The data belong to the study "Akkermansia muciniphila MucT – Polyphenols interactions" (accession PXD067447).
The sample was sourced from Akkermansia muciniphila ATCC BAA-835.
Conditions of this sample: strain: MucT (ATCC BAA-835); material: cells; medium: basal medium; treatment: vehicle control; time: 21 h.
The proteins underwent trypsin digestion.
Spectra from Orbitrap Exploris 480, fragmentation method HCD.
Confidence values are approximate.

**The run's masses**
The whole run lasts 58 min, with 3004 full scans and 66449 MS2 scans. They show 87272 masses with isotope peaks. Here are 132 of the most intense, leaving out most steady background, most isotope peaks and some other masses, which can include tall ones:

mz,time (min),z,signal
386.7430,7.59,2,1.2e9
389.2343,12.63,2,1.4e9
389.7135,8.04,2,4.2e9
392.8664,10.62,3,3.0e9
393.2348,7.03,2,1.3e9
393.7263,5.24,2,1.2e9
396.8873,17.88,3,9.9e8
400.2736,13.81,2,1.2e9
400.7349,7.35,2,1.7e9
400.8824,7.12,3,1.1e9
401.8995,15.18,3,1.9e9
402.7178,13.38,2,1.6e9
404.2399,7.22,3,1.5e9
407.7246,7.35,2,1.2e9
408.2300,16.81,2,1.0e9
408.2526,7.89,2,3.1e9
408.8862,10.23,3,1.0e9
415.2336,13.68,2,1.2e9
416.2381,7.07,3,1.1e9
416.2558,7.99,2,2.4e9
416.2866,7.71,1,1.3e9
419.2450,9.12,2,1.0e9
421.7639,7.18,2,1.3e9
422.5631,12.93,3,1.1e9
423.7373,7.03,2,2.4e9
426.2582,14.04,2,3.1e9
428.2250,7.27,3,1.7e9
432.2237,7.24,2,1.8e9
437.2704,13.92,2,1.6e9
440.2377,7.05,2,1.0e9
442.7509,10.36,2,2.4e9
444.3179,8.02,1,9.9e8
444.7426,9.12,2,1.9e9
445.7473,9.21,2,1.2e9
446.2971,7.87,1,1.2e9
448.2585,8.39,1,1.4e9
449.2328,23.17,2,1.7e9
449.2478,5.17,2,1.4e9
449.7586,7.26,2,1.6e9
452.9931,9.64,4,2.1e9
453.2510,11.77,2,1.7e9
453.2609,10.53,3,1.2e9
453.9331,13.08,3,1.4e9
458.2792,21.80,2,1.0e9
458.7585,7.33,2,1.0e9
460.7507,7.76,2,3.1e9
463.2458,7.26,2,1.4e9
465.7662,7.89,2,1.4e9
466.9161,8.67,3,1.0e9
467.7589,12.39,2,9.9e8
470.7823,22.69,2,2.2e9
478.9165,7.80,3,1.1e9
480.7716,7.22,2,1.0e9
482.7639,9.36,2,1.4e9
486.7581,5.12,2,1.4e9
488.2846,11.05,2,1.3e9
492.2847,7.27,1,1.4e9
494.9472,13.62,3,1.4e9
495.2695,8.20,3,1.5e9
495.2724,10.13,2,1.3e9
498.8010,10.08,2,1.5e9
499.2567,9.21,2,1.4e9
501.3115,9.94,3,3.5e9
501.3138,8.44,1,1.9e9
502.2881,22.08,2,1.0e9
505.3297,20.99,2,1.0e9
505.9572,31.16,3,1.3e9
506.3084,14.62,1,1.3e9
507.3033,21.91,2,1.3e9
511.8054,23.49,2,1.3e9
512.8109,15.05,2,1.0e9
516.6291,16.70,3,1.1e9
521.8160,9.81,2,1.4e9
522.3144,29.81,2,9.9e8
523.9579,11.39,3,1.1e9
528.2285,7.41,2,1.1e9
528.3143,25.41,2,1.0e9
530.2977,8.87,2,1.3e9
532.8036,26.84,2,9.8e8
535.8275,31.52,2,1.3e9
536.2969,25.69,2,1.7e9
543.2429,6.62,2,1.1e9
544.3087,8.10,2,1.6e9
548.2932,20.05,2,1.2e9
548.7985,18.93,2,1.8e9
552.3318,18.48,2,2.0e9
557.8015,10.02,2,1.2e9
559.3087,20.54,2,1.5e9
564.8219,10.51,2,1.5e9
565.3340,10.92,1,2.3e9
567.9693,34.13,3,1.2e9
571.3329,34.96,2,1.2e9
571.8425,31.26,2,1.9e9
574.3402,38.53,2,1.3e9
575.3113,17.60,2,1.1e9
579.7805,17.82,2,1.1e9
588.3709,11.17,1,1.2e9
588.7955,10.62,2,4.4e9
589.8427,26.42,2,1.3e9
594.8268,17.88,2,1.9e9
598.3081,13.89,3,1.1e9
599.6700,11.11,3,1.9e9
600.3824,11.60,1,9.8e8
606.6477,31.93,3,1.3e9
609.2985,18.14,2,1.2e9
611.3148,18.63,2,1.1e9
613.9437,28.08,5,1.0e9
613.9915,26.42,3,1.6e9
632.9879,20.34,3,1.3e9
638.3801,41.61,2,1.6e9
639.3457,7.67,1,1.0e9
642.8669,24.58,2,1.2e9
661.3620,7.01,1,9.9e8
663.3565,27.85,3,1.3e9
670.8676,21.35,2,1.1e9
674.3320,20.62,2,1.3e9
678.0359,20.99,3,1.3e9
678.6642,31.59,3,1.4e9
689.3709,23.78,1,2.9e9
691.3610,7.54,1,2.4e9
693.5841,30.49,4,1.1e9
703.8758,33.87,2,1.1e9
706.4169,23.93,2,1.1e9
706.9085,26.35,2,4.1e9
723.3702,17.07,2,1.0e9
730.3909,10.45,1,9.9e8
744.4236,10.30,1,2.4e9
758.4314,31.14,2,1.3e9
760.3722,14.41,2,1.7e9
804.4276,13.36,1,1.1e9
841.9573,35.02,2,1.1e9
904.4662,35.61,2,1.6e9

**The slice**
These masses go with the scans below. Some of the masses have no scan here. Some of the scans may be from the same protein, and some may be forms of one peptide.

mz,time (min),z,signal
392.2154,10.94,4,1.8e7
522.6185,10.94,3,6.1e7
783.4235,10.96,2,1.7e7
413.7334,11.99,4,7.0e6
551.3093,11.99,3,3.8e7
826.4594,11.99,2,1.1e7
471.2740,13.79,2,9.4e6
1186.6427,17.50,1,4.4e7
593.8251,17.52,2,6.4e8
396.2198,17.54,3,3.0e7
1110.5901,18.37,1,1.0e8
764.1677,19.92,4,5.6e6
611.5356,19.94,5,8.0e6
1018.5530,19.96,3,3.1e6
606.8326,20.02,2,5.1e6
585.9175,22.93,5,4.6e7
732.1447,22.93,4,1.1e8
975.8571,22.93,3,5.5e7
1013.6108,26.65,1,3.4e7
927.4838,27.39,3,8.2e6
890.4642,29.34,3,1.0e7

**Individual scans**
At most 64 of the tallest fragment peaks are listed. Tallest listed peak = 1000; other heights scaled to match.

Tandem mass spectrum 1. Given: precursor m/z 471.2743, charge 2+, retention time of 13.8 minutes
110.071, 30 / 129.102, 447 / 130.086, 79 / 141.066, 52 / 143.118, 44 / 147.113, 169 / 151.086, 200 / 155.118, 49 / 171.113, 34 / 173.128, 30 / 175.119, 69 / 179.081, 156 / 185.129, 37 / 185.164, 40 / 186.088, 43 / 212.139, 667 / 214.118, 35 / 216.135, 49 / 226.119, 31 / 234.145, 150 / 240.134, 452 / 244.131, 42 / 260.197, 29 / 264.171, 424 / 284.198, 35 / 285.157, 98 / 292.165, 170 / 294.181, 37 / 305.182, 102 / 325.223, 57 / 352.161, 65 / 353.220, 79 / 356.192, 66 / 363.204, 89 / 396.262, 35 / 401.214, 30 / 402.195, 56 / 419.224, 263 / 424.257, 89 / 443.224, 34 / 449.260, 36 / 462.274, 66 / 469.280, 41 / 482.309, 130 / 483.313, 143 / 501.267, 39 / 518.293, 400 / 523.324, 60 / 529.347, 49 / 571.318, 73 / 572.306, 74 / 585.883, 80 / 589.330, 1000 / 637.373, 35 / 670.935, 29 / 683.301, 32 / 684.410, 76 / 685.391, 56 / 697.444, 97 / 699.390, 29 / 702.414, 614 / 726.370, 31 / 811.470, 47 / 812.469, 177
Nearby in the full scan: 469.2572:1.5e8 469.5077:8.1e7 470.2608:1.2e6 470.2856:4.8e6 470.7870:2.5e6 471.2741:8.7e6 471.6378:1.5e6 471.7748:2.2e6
Interpretation: GT[Dehydrated]VLAVNASK (85%)
Peak annotations:
- 147.113: y1+
- 234.145: y2+
- 305.182: y3+
- 419.224: y4+
- 518.293: y5+
- 589.330: y6+
- 702.414: y7+
- 141.066: b2+
- 240.134: b3+
- 353.220: b4+
- 424.257: b5+
- 523.324: b6+
- 129.102: y1-H2O+
- 130.086: y1-NH3+
- 216.135: y2-H2O+
- 401.214: y4-H2O+
- 402.195: y4-NH3+
- 501.267: y5-NH3+
- 571.318: y6-H2O+
- 572.306: y6-NH3+
- 684.410: y7-H2O+
- 685.391: y7-NH3+
- 212.139: a3+
- 325.223: a4+
- 396.262: a5+
- 462.274: precursor-H2O++
- 143.118: internal AV-CO
- 171.113: internal AV
- 185.129: internal LA
- 186.088: internal NA
- 214.118: internal VN
- 284.198: internal VLA
- 285.157: internal AVN
- 356.192: internal AVNA

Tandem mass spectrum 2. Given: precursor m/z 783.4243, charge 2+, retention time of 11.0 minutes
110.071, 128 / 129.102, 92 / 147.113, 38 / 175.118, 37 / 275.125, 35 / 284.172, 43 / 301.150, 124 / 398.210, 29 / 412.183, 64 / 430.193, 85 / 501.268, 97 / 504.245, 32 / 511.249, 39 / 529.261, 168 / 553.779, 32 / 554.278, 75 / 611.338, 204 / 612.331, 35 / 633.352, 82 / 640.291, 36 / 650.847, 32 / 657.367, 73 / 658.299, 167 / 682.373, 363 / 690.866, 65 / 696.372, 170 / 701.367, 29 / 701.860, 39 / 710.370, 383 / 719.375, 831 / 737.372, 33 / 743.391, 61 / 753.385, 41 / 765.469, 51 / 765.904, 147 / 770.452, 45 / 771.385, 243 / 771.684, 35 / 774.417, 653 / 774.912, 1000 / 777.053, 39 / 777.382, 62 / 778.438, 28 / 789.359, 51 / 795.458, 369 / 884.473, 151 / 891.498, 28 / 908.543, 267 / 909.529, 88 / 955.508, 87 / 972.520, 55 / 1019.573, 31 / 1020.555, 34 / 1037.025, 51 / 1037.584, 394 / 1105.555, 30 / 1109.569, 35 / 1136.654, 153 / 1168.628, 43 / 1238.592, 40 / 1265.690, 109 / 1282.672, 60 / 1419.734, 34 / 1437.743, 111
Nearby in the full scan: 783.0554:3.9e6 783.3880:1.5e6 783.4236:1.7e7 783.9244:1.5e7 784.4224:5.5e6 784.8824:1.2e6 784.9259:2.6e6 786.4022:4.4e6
Interpretation: KGDEVEIIAGRNHK (99%)
Peak annotations:
- 147.113: y1+
- 284.172: y2+
- 398.210: y3+
- 611.338: y5+
- 682.373: y6+
- 795.458: y7+
- 908.543: y8+
- 1037.584: y9+
- 1136.654: y10+
- 1265.690: y11+
- 633.352: y11++
- 690.866: y12++
- 1437.743: y13+
- 719.375: y13++
- 301.150: b3+
- 430.193: b4+
- 529.261: b5+
- 658.299: b6+
- 771.385: b7+
- 884.473: b8+
- 955.508: b9+
- 1168.628: b11+
- 1282.672: b12+
- 1419.734: b13+
- 710.370: b13++
- 129.102: y1-H2O+
- 778.438: y7-NH3+
- 1019.573: y9-H2O+
- 1020.555: y9-NH3+
- 412.183: b4-H2O+
- 511.249: b5-H2O+
- 640.291: b6-H2O+
- 701.367: b13-H2O++
- 701.860: b13-NH3++
- 501.268: a5+
- 743.391: a7+
- 774.417: precursor-H2O++
- 774.912: precursor-NH3++
- 110.071: imm. H

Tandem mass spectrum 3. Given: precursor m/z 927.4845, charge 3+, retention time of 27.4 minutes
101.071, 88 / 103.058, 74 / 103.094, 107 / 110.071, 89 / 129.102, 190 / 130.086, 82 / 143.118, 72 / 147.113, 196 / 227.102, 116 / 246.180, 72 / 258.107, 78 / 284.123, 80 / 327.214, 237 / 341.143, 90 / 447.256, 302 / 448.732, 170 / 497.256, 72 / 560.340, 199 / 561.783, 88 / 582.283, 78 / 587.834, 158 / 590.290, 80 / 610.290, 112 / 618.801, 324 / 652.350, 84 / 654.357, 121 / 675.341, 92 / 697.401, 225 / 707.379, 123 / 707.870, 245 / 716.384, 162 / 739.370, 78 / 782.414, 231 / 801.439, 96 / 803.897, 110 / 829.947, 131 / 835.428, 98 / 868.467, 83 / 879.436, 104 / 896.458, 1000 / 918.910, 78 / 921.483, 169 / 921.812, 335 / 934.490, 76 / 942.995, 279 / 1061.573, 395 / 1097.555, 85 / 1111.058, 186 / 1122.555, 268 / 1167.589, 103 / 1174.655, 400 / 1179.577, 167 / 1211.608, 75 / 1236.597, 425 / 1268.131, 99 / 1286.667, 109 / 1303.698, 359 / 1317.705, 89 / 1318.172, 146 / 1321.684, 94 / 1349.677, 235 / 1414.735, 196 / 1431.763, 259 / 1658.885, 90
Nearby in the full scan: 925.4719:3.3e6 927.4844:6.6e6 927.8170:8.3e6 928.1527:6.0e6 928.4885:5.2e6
Interpretation: AVRPTEQNPEGGIQEIN[Ammonia-loss]GPIHISNVK (70%)
Peak annotations:
- 147.113: y1+
- 246.180: y2+
- 447.256: y4+
- 560.340: y5+
- 697.401: y6+
- 1061.573: y10+
- 1174.655: y11+
- 587.834: y11++
- 1303.698: y12+
- 652.350: y12++
- 1431.763: y13+
- 716.384: y13++
- 801.439: y15++
- 1658.885: y16+
- 829.947: y16++
- 942.995: y18++
- 327.214: b3+
- 654.357: b6+
- 782.414: b7+
- 896.458: b8+
- 448.732: b8++
- 497.256: b9++
- 1122.555: b10+
- 561.783: b10++
- 1179.577: b11+
- 590.290: b11++
- 1236.597: b12+
- 618.801: b12++
- 1349.677: b13+
- 675.341: b13++
- 739.370: b14++
- 803.897: b15++
- 1111.058: b21++
- 1167.589: b22++
- 1268.131: b24++
- 129.102: y1-H2O+
- 130.086: y1-NH3+
- 1286.667: y12-NH3+
- 1414.735: y13-NH3+
- 707.379: y13-H2O++
- 707.870: y13-NH3++
- 934.490: y18-NH3++
- 879.436: b8-NH3+
- 610.290: b12-NH3++
- 143.118: a2+
- 868.467: a8+
- 1321.684: a13+
- 921.483: precursor-H2O+++
- 921.812: precursor-NH3+++
- 227.102: internal PE
- 258.107: internal EQ
- 284.123: internal PEG
- 341.143: internal NPE
- 101.071: imm. Q
- 110.071: imm. H

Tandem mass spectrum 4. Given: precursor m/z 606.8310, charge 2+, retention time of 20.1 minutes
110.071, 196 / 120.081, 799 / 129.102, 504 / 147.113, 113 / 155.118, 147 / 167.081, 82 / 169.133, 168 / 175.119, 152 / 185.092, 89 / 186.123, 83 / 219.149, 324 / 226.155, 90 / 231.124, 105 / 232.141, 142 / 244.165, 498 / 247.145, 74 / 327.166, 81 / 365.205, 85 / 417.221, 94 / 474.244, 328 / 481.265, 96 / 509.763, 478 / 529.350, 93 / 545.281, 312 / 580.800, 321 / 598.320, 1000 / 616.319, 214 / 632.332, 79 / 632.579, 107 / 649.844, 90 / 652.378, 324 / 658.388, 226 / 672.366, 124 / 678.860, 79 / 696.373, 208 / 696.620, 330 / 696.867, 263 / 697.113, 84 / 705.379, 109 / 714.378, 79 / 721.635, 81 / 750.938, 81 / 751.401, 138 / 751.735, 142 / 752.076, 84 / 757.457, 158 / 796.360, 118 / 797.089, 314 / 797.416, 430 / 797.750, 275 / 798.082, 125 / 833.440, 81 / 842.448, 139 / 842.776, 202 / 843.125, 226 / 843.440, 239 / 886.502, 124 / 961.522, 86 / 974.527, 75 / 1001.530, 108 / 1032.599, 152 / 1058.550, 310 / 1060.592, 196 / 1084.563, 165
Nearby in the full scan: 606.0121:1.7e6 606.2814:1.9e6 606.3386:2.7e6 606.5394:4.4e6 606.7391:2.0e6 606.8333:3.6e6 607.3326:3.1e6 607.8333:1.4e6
Interpretation: [Delta:H(2)C(2)]-KGDEVEIIAGR (45%)
Peak annotations:
- 175.119: y1+
- 232.141: y2+
- 529.350: y5+
- 658.388: y6+
- 757.457: y7+
- 886.502: y8+
- 1001.530: y9+
- 1058.550: y10+
- 155.118: b1+
- 327.166: b3+
- 797.416: b7+
- 598.320: precursor-NH3++

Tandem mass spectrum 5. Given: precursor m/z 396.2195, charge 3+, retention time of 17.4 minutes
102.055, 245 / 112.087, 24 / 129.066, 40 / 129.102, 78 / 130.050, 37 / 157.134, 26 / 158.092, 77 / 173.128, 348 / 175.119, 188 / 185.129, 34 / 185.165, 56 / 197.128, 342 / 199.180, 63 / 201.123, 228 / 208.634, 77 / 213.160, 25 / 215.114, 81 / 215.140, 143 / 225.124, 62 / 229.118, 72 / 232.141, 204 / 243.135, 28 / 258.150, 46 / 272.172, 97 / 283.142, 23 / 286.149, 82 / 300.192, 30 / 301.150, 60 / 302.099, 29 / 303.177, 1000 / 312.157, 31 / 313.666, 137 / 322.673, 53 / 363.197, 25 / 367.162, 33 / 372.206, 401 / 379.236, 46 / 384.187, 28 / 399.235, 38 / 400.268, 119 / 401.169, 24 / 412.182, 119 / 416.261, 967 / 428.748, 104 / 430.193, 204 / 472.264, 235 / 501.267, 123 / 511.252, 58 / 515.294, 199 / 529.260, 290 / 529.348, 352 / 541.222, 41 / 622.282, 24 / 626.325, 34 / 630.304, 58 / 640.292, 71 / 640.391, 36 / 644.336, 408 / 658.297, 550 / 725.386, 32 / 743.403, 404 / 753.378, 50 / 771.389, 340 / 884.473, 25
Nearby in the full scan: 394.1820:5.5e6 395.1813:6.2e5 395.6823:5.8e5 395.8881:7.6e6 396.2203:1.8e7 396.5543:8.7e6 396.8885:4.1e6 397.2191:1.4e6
Against scan 2, this peptide measures about 379.20 Da lighter. Shared peaks include scan 2's b3+, b4+, b5+, b7+ and b8+. Shifted by that mass, divided by the ion's charge: that scan's y5+ to 232.141 (y2+ here), y6+ to 303.177 (y3+ here), y7+ to 416.261 (y4+ here), y8+ to 529.348 (y5+ here), y12++ to 501.267 (y9++ here).
Interpretation: KGDEVEIIAGR (99%)
Peak annotations:
- 175.119: y1+
- 232.141: y2+
- 303.177: y3+
- 416.261: y4+
- 208.634: y4++
- 529.348: y5+
- 379.236: y7++
- 501.267: y9++
- 301.150: b3+
- 430.193: b4+
- 529.260: b5+
- 771.389: b7+
- 884.473: b8+
- 158.092: y1-NH3+
- 215.114: y2-NH3+
- 286.149: y3-NH3+
- 399.235: y4-NH3+
- 283.142: b3-H2O+
- 412.182: b4-H2O+
- 511.252: b5-H2O+
- 640.292: b6-H2O+
- 753.378: b7-H2O+
- 129.066: internal AG
- 157.134: internal IA-CO
- 185.129: internal IA
- 201.123: internal EV-CO
- 229.118: internal EV
- 302.099: internal GDE
- 401.169: internal GDEV
- 102.055: imm. E
- 112.087: imm. R-NH3
Another precursor seems to contribute: ELSLVEDKPR/3 at m/z 395.89, with b2+ 243.135, y2+ 272.172, y3+ 400.268, y4+ 515.294, y5+ 644.336, y6+ 743.403

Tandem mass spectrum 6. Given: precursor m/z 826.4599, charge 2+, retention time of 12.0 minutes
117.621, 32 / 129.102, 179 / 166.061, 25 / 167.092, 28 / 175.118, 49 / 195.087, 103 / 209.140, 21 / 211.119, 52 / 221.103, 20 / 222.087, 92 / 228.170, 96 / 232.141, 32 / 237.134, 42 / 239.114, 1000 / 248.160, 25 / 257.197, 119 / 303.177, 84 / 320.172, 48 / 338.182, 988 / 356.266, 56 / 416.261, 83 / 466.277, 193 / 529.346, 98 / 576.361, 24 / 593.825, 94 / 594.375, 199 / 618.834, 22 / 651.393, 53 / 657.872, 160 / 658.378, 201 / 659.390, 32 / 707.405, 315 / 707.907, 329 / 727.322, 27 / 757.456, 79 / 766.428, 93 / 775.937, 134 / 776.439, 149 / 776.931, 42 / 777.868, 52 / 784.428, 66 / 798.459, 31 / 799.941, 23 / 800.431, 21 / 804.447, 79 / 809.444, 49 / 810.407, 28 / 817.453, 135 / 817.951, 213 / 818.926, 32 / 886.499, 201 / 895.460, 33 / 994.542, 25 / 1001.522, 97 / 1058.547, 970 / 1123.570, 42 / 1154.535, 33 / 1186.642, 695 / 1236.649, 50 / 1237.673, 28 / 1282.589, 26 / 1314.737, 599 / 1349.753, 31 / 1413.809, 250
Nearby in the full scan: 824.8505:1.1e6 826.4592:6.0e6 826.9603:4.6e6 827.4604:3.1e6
Relative to scan 5, this peptide measures about 465.27 Da heavier. The peaks in common include that scan's y1+, y2+, y3+, y4+ and y5+. Moved by the same mass: scan 5's b3+ to 766.428 (b7+ here), b4+ to 895.460 (b8+ here), b5+ to 994.542 (b9+ here), b7+ to 1236.649 (b11+ here), b8+ to 1349.753 (b12+ here).
Interpretation: THVKKGDEVEIIAGR (99%)
Peak annotations:
- 175.118: y1+
- 232.141: y2+
- 303.177: y3+
- 416.261: y4+
- 529.346: y5+
- 757.456: y7+
- 886.499: y8+
- 1001.522: y9+
- 1058.547: y10+
- 1186.642: y11+
- 593.825: y11++
- 1314.737: y12+
- 657.872: y12++
- 1413.809: y13+
- 707.405: y13++
- 775.937: y14++
- 239.114: b2+
- 338.182: b3+
- 466.277: b4+
- 594.375: b5+
- 651.393: b6+
- 766.428: b7+
- 895.460: b8+
- 994.542: b9+
- 1123.570: b10+
- 1236.649: b11+
- 618.834: b11++
- 1349.753: b12+
- 221.103: b2-H2O+
- 320.172: b3-H2O+
- 576.361: b5-H2O+
- 211.119: a2+
- 817.453: precursor-H2O++
- 817.951: precursor-NH3++
- 209.140: internal HV-CO
- 228.170: internal VK
- 237.134: internal HV
- 257.197: internal KK
- 356.266: internal VKK
- 658.378: y12++ iso1
- 707.907: y13++ iso1
- 776.439: y14++ iso1

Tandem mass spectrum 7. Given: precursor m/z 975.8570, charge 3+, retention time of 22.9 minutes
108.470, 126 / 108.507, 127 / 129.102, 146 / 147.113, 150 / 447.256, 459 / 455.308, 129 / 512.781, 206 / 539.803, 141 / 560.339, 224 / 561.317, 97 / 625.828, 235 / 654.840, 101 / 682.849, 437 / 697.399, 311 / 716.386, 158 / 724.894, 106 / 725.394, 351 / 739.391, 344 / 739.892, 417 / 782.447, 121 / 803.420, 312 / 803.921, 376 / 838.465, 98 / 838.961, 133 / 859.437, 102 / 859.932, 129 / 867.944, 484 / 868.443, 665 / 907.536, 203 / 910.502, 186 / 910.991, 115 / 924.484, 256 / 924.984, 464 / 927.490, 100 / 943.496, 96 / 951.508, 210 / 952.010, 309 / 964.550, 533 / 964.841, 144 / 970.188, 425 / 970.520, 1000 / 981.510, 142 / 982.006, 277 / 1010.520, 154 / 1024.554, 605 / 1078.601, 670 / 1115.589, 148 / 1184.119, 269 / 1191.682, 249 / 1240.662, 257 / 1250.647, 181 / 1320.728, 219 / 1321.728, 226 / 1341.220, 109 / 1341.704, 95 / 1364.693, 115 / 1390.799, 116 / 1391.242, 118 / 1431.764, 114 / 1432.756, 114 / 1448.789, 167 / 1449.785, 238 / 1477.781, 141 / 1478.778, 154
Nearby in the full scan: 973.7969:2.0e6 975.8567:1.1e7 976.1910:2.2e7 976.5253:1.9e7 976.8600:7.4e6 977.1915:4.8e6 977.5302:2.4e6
Interpretation: KAVRPTEQNPEGGIQEINGPIHISNVK (99%)
Peak annotations:
- 147.113: y1+
- 447.256: y4+
- 560.339: y5+
- 697.399: y6+
- 907.536: y8+
- 964.550: y9+
- 1078.601: y10+
- 539.803: y10++
- 1191.682: y11+
- 1320.728: y12+
- 1448.789: y13+
- 724.894: y13++
- 838.465: y16++
- 951.508: y18++
- 455.308: b4+
- 782.447: b7+
- 1024.554: b9+
- 512.781: b9++
- 1250.647: b11+
- 625.828: b11++
- 1364.693: b13+
- 682.849: b13++
- 1477.781: b14+
- 739.391: b14++
- 803.420: b15++
- 867.944: b16++
- 924.484: b17++
- 981.510: b18++
- 129.102: y1-H2O+
- 1431.764: y13-NH3+
- 716.386: y13-NH3++
- 1449.785: a14+
- 970.188: precursor-NH3+++
- 739.892: b14++ iso1
- 803.921: b15++ iso1
- 838.961: y16++ iso1
- 868.443: b16++ iso1
- 924.984: b17++ iso1
- 952.010: y18++ iso1
- 970.520: precursor-NH3+++ iso1
- 982.006: b18++ iso1
- 1321.728: y12+ iso1
- 1432.756: y13-NH3+ iso1
- 1478.778: b14+ iso1

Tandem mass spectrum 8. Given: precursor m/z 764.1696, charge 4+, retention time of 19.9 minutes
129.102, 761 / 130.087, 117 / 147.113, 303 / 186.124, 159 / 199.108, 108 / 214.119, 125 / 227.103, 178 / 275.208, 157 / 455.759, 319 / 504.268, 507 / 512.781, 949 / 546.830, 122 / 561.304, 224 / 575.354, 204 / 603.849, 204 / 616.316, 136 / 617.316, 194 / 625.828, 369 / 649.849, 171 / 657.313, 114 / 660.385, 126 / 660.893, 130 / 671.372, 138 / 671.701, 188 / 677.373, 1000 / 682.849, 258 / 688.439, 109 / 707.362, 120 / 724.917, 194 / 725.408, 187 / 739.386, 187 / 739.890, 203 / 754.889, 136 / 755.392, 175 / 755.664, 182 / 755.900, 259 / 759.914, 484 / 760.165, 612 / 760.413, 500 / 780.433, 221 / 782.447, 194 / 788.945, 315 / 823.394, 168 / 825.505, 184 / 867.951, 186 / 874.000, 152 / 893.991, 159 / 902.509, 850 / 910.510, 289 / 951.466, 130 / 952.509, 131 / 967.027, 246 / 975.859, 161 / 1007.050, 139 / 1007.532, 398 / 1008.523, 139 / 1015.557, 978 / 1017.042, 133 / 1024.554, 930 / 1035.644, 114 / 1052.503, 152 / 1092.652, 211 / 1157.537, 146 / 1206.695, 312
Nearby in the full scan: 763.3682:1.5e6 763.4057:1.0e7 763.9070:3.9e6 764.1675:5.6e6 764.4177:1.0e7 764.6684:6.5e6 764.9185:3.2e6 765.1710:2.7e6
Against scan 7, this peptide measures about 128.10 Da heavier. The peaks in common include that scan's b7+, b9+, b9++, b11++, b13++, b14++, b16++ and y1+. Moved by the same mass: scan 7's y4+ to 575.354 (y5+ here), y5+ to 688.439 (y6+ here), y6+ to 825.505 (y7+ here), y8+ to 1035.644 (y9+ here), y9+ to 1092.652 (y10+ here).
Interpretation: KAVRPTEQNPEGGIQEINGPIHISNVKK (99%)
Peak annotations:
- 147.113: y1+
- 275.208: y2+
- 575.354: y5+
- 688.439: y6+
- 825.505: y7+
- 1035.644: y9+
- 1092.652: y10+
- 546.830: y10++
- 1206.695: y11+
- 603.849: y11++
- 724.917: y13++
- 788.945: y14++
- 874.000: y16++
- 902.509: y17++
- 967.027: y18++
- 1015.557: y19++
- 677.373: y19+++
- 975.859: y27+++
- 782.447: b7+
- 910.510: b8+
- 455.759: b8++
- 1024.554: b9+
- 512.781: b9++
- 561.304: b10++
- 625.828: b11++
- 682.849: b13++
- 739.386: b14++
- 867.951: b16++
- 129.102: y1-H2O+
- 130.087: y1-NH3+
- 780.433: y14-NH3++
- 893.991: y17-NH3++
- 1007.050: y19-NH3++
- 1007.532: b9-NH3+
- 504.268: b9-NH3++
- 617.316: b11-NH3++
- 759.914: precursor-NH3++++
- 186.124: internal NV-CO
- 199.108: internal PT
- 214.119: internal NV
- 227.103: internal PE
- 739.890: b14++ iso1
- 760.165: precursor-NH3++++ iso1
- 760.413: precursor-NH3++++ iso2

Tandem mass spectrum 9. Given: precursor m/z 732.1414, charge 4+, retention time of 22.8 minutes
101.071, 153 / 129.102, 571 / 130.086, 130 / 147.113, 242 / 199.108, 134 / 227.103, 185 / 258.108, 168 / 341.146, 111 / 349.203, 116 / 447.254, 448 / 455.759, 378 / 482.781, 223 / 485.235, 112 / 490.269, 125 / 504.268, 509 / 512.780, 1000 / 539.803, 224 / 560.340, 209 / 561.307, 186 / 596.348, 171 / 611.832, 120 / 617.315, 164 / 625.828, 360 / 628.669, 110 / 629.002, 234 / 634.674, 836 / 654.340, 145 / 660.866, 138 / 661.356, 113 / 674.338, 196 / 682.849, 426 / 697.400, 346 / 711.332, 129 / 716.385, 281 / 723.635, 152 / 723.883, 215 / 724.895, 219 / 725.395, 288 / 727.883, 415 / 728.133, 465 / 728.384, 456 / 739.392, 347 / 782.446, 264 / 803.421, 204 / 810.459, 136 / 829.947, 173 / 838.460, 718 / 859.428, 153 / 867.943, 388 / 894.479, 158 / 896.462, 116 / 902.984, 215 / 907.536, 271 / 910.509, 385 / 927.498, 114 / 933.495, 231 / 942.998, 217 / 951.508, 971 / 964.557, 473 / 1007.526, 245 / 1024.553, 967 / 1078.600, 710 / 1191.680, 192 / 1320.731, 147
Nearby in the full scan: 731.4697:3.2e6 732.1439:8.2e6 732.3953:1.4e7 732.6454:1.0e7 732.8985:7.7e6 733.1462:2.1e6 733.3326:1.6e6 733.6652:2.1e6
Same neutral mass as scan 7, at another charge and at about the same time. Recurring here: that scan's y9+, y10+, y10++, y11+, y12+, y13++, y16++ and y18++.
Interpretation: KAVRPTEQNPEGGIQEINGPIHISNVK (99%)
Peak annotations:
- 147.113: y1+
- 447.254: y4+
- 560.340: y5+
- 697.400: y6+
- 349.203: y6++
- 907.536: y8+
- 964.557: y9+
- 482.781: y9++
- 1078.600: y10+
- 539.803: y10++
- 1191.680: y11+
- 596.348: y11++
- 1320.731: y12+
- 660.866: y12++
- 724.895: y13++
- 838.460: y16++
- 902.984: y17++
- 951.508: y18++
- 634.674: y18+++
- 782.446: b7+
- 910.509: b8+
- 455.759: b8++
- 1024.553: b9+
- 512.780: b9++
- 561.307: b10++
- 625.828: b11++
- 654.340: b12++
- 682.849: b13++
- 739.392: b14++
- 803.421: b15++
- 867.943: b16++
- 129.102: y1-H2O+
- 130.086: y1-NH3+
- 716.385: y13-NH3++
- 829.947: y16-NH3++
- 942.998: y18-NH3++
- 1007.526: b9-NH3+
- 504.268: b9-NH3++
- 617.315: b11-NH3++
- 674.338: b13-NH3++
- 859.428: b16-NH3++
- 727.883: precursor-NH3++++
- 199.108: internal PT
- 227.103: internal PE
- 258.108: internal EQ
- 341.146: internal NPE
- 485.235: internal QEIN
- 101.071: imm. Q
- 725.395: y13++ iso1
- 728.133: precursor-NH3++++ iso1
- 728.384: precursor-NH3++++ iso2

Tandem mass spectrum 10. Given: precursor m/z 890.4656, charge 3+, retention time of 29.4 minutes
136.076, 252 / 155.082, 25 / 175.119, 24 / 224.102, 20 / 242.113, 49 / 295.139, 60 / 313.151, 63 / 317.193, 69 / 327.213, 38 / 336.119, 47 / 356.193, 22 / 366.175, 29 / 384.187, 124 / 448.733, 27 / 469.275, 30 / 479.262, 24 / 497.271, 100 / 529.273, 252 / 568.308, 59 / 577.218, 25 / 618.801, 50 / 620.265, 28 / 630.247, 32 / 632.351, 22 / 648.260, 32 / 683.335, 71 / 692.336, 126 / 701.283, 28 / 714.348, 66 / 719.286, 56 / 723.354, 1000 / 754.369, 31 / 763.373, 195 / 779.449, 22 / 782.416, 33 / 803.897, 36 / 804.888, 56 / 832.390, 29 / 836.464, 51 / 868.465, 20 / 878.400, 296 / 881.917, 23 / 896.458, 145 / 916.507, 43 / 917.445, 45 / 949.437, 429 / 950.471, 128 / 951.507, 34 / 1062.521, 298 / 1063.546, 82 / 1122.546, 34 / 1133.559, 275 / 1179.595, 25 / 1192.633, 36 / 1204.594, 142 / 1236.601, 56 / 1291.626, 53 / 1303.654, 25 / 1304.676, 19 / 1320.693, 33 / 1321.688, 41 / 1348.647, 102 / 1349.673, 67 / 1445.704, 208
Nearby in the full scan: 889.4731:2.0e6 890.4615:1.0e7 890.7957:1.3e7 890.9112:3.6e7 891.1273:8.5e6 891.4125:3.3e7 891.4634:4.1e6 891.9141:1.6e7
Interpretation: AVRPTEQNPEGGIQEINGPIHISNV (90%)
Peak annotations:
- 779.449: y7+
- 836.464: y8+
- 1192.633: y11+
- 1320.693: y12+
- 327.213: b3+
- 782.416: b7+
- 896.458: b8+
- 448.733: b8++
- 1122.546: b10+
- 1179.595: b11+
- 1236.601: b12+
- 618.801: b12++
- 1349.673: b13+
- 803.897: b15++
- 917.445: b17++
- 1303.654: y12-NH3+
- 868.465: a8+
- 1321.688: a13+

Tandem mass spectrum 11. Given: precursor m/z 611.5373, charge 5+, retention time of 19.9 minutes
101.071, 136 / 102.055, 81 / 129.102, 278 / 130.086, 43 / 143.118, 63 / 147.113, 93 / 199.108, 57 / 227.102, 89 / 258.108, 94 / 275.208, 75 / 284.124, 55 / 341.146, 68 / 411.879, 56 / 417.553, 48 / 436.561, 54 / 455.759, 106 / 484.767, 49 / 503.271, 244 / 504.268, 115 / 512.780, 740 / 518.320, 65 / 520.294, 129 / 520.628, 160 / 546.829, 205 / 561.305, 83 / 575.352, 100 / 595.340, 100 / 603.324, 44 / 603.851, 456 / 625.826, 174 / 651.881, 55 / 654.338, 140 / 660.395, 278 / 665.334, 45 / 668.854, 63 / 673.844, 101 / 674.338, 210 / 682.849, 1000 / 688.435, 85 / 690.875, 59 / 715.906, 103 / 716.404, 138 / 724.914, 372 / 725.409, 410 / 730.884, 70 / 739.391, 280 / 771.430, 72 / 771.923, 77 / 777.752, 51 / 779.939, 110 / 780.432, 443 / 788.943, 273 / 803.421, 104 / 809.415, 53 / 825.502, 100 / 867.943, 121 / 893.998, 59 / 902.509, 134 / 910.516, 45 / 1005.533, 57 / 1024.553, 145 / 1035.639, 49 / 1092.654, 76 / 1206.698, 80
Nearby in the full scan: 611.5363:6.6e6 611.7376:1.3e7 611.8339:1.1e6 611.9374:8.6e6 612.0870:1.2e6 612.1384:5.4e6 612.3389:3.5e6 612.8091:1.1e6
The same neutral mass as scan 8, at another charge and at about the same time. Recurring here: that scan's y9+, y10+, y10++, y11+, y11++, y13++, y14++ and y17++.
Interpretation: KAVRPTEQNPEGGIQEINGPIHISNVKK (99%)
Peak annotations:
- 147.113: y1+
- 275.208: y2+
- 575.352: y5+
- 688.435: y6+
- 825.502: y7+
- 1035.639: y9+
- 518.320: y9++
- 1092.654: y10+
- 546.829: y10++
- 1206.698: y11+
- 603.851: y11++
- 660.395: y12++
- 724.914: y13++
- 788.943: y14++
- 902.509: y17++
- 910.516: b8+
- 455.759: b8++
- 1024.553: b9+
- 512.780: b9++
- 561.305: b10++
- 625.826: b11++
- 417.553: b11+++
- 654.338: b12++
- 436.561: b12+++
- 682.849: b13++
- 739.391: b14++
- 803.421: b15++
- 867.943: b16++
- 129.102: y1-H2O+
- 130.086: y1-NH3+
- 595.340: y11-NH3++
- 651.881: y12-NH3++
- 715.906: y13-H2O++
- 716.404: y13-NH3++
- 779.939: y14-H2O++
- 780.432: y14-NH3++
- 893.998: y17-NH3++
- 504.268: b9-NH3++
- 673.844: b13-H2O++
- 674.338: b13-NH3++
- 730.884: b14-NH3++
- 199.108: internal PT
- 227.102: internal PE
- 258.108: internal EQ
- 284.124: internal PEG
- 341.146: internal NPE
- 101.071: imm. Q
- 102.055: imm. E

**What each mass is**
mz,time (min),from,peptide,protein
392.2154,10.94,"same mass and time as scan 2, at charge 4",KGDEVEIIAGRNHK,rplX
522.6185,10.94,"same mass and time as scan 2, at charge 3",KGDEVEIIAGRNHK,rplX
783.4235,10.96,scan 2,KGDEVEIIAGRNHK,rplX
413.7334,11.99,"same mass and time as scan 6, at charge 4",THVKKGDEVEIIAGR,rplX
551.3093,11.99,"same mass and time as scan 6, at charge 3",THVKKGDEVEIIAGR,rplX
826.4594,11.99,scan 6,THVKKGDEVEIIAGR,rplX
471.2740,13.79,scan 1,GT[Dehydrated]VLAVNASK,rplX
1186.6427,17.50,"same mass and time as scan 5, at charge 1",KGDEVEIIAGR,rplX
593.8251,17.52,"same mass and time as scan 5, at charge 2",KGDEVEIIAGR,rplX
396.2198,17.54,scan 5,KGDEVEIIAGR,rplX
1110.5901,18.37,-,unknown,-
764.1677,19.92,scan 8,KAVRPTEQNPEGGIQEINGPIHISNVKK,rplX
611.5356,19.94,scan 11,KAVRPTEQNPEGGIQEINGPIHISNVKK,rplX
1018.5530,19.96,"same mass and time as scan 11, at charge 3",KAVRPTEQNPEGGIQEINGPIHISNVKK,rplX
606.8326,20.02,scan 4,[Delta:H(2)C(2)]-KGDEVEIIAGR (only a guess),"rplX, if the peptide is right"
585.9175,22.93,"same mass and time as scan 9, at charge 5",KAVRPTEQNPEGGIQEINGPIHISNVK,rplX
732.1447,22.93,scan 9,KAVRPTEQNPEGGIQEINGPIHISNVK,rplX
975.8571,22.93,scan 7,KAVRPTEQNPEGGIQEINGPIHISNVK,rplX
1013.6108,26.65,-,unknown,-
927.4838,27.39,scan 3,AVRPTEQNPEGGIQEIN[Ammonia-loss]GPIHISNVK (uncertain),"rplX, if the peptide is right"
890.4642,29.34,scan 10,AVRPTEQNPEGGIQEINGPIHISNV,rplX

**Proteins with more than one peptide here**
- Scans 1, 2, 5, 6, 7, 8, 9, 10 and 11: 7 peptides of Large ribosomal subunit protein uL24 (rplX, B2UQM2). These scans cover residues 3-20, 24-33 and 46-73 of its 75 residues. Scans 3 and 4 may belong here too.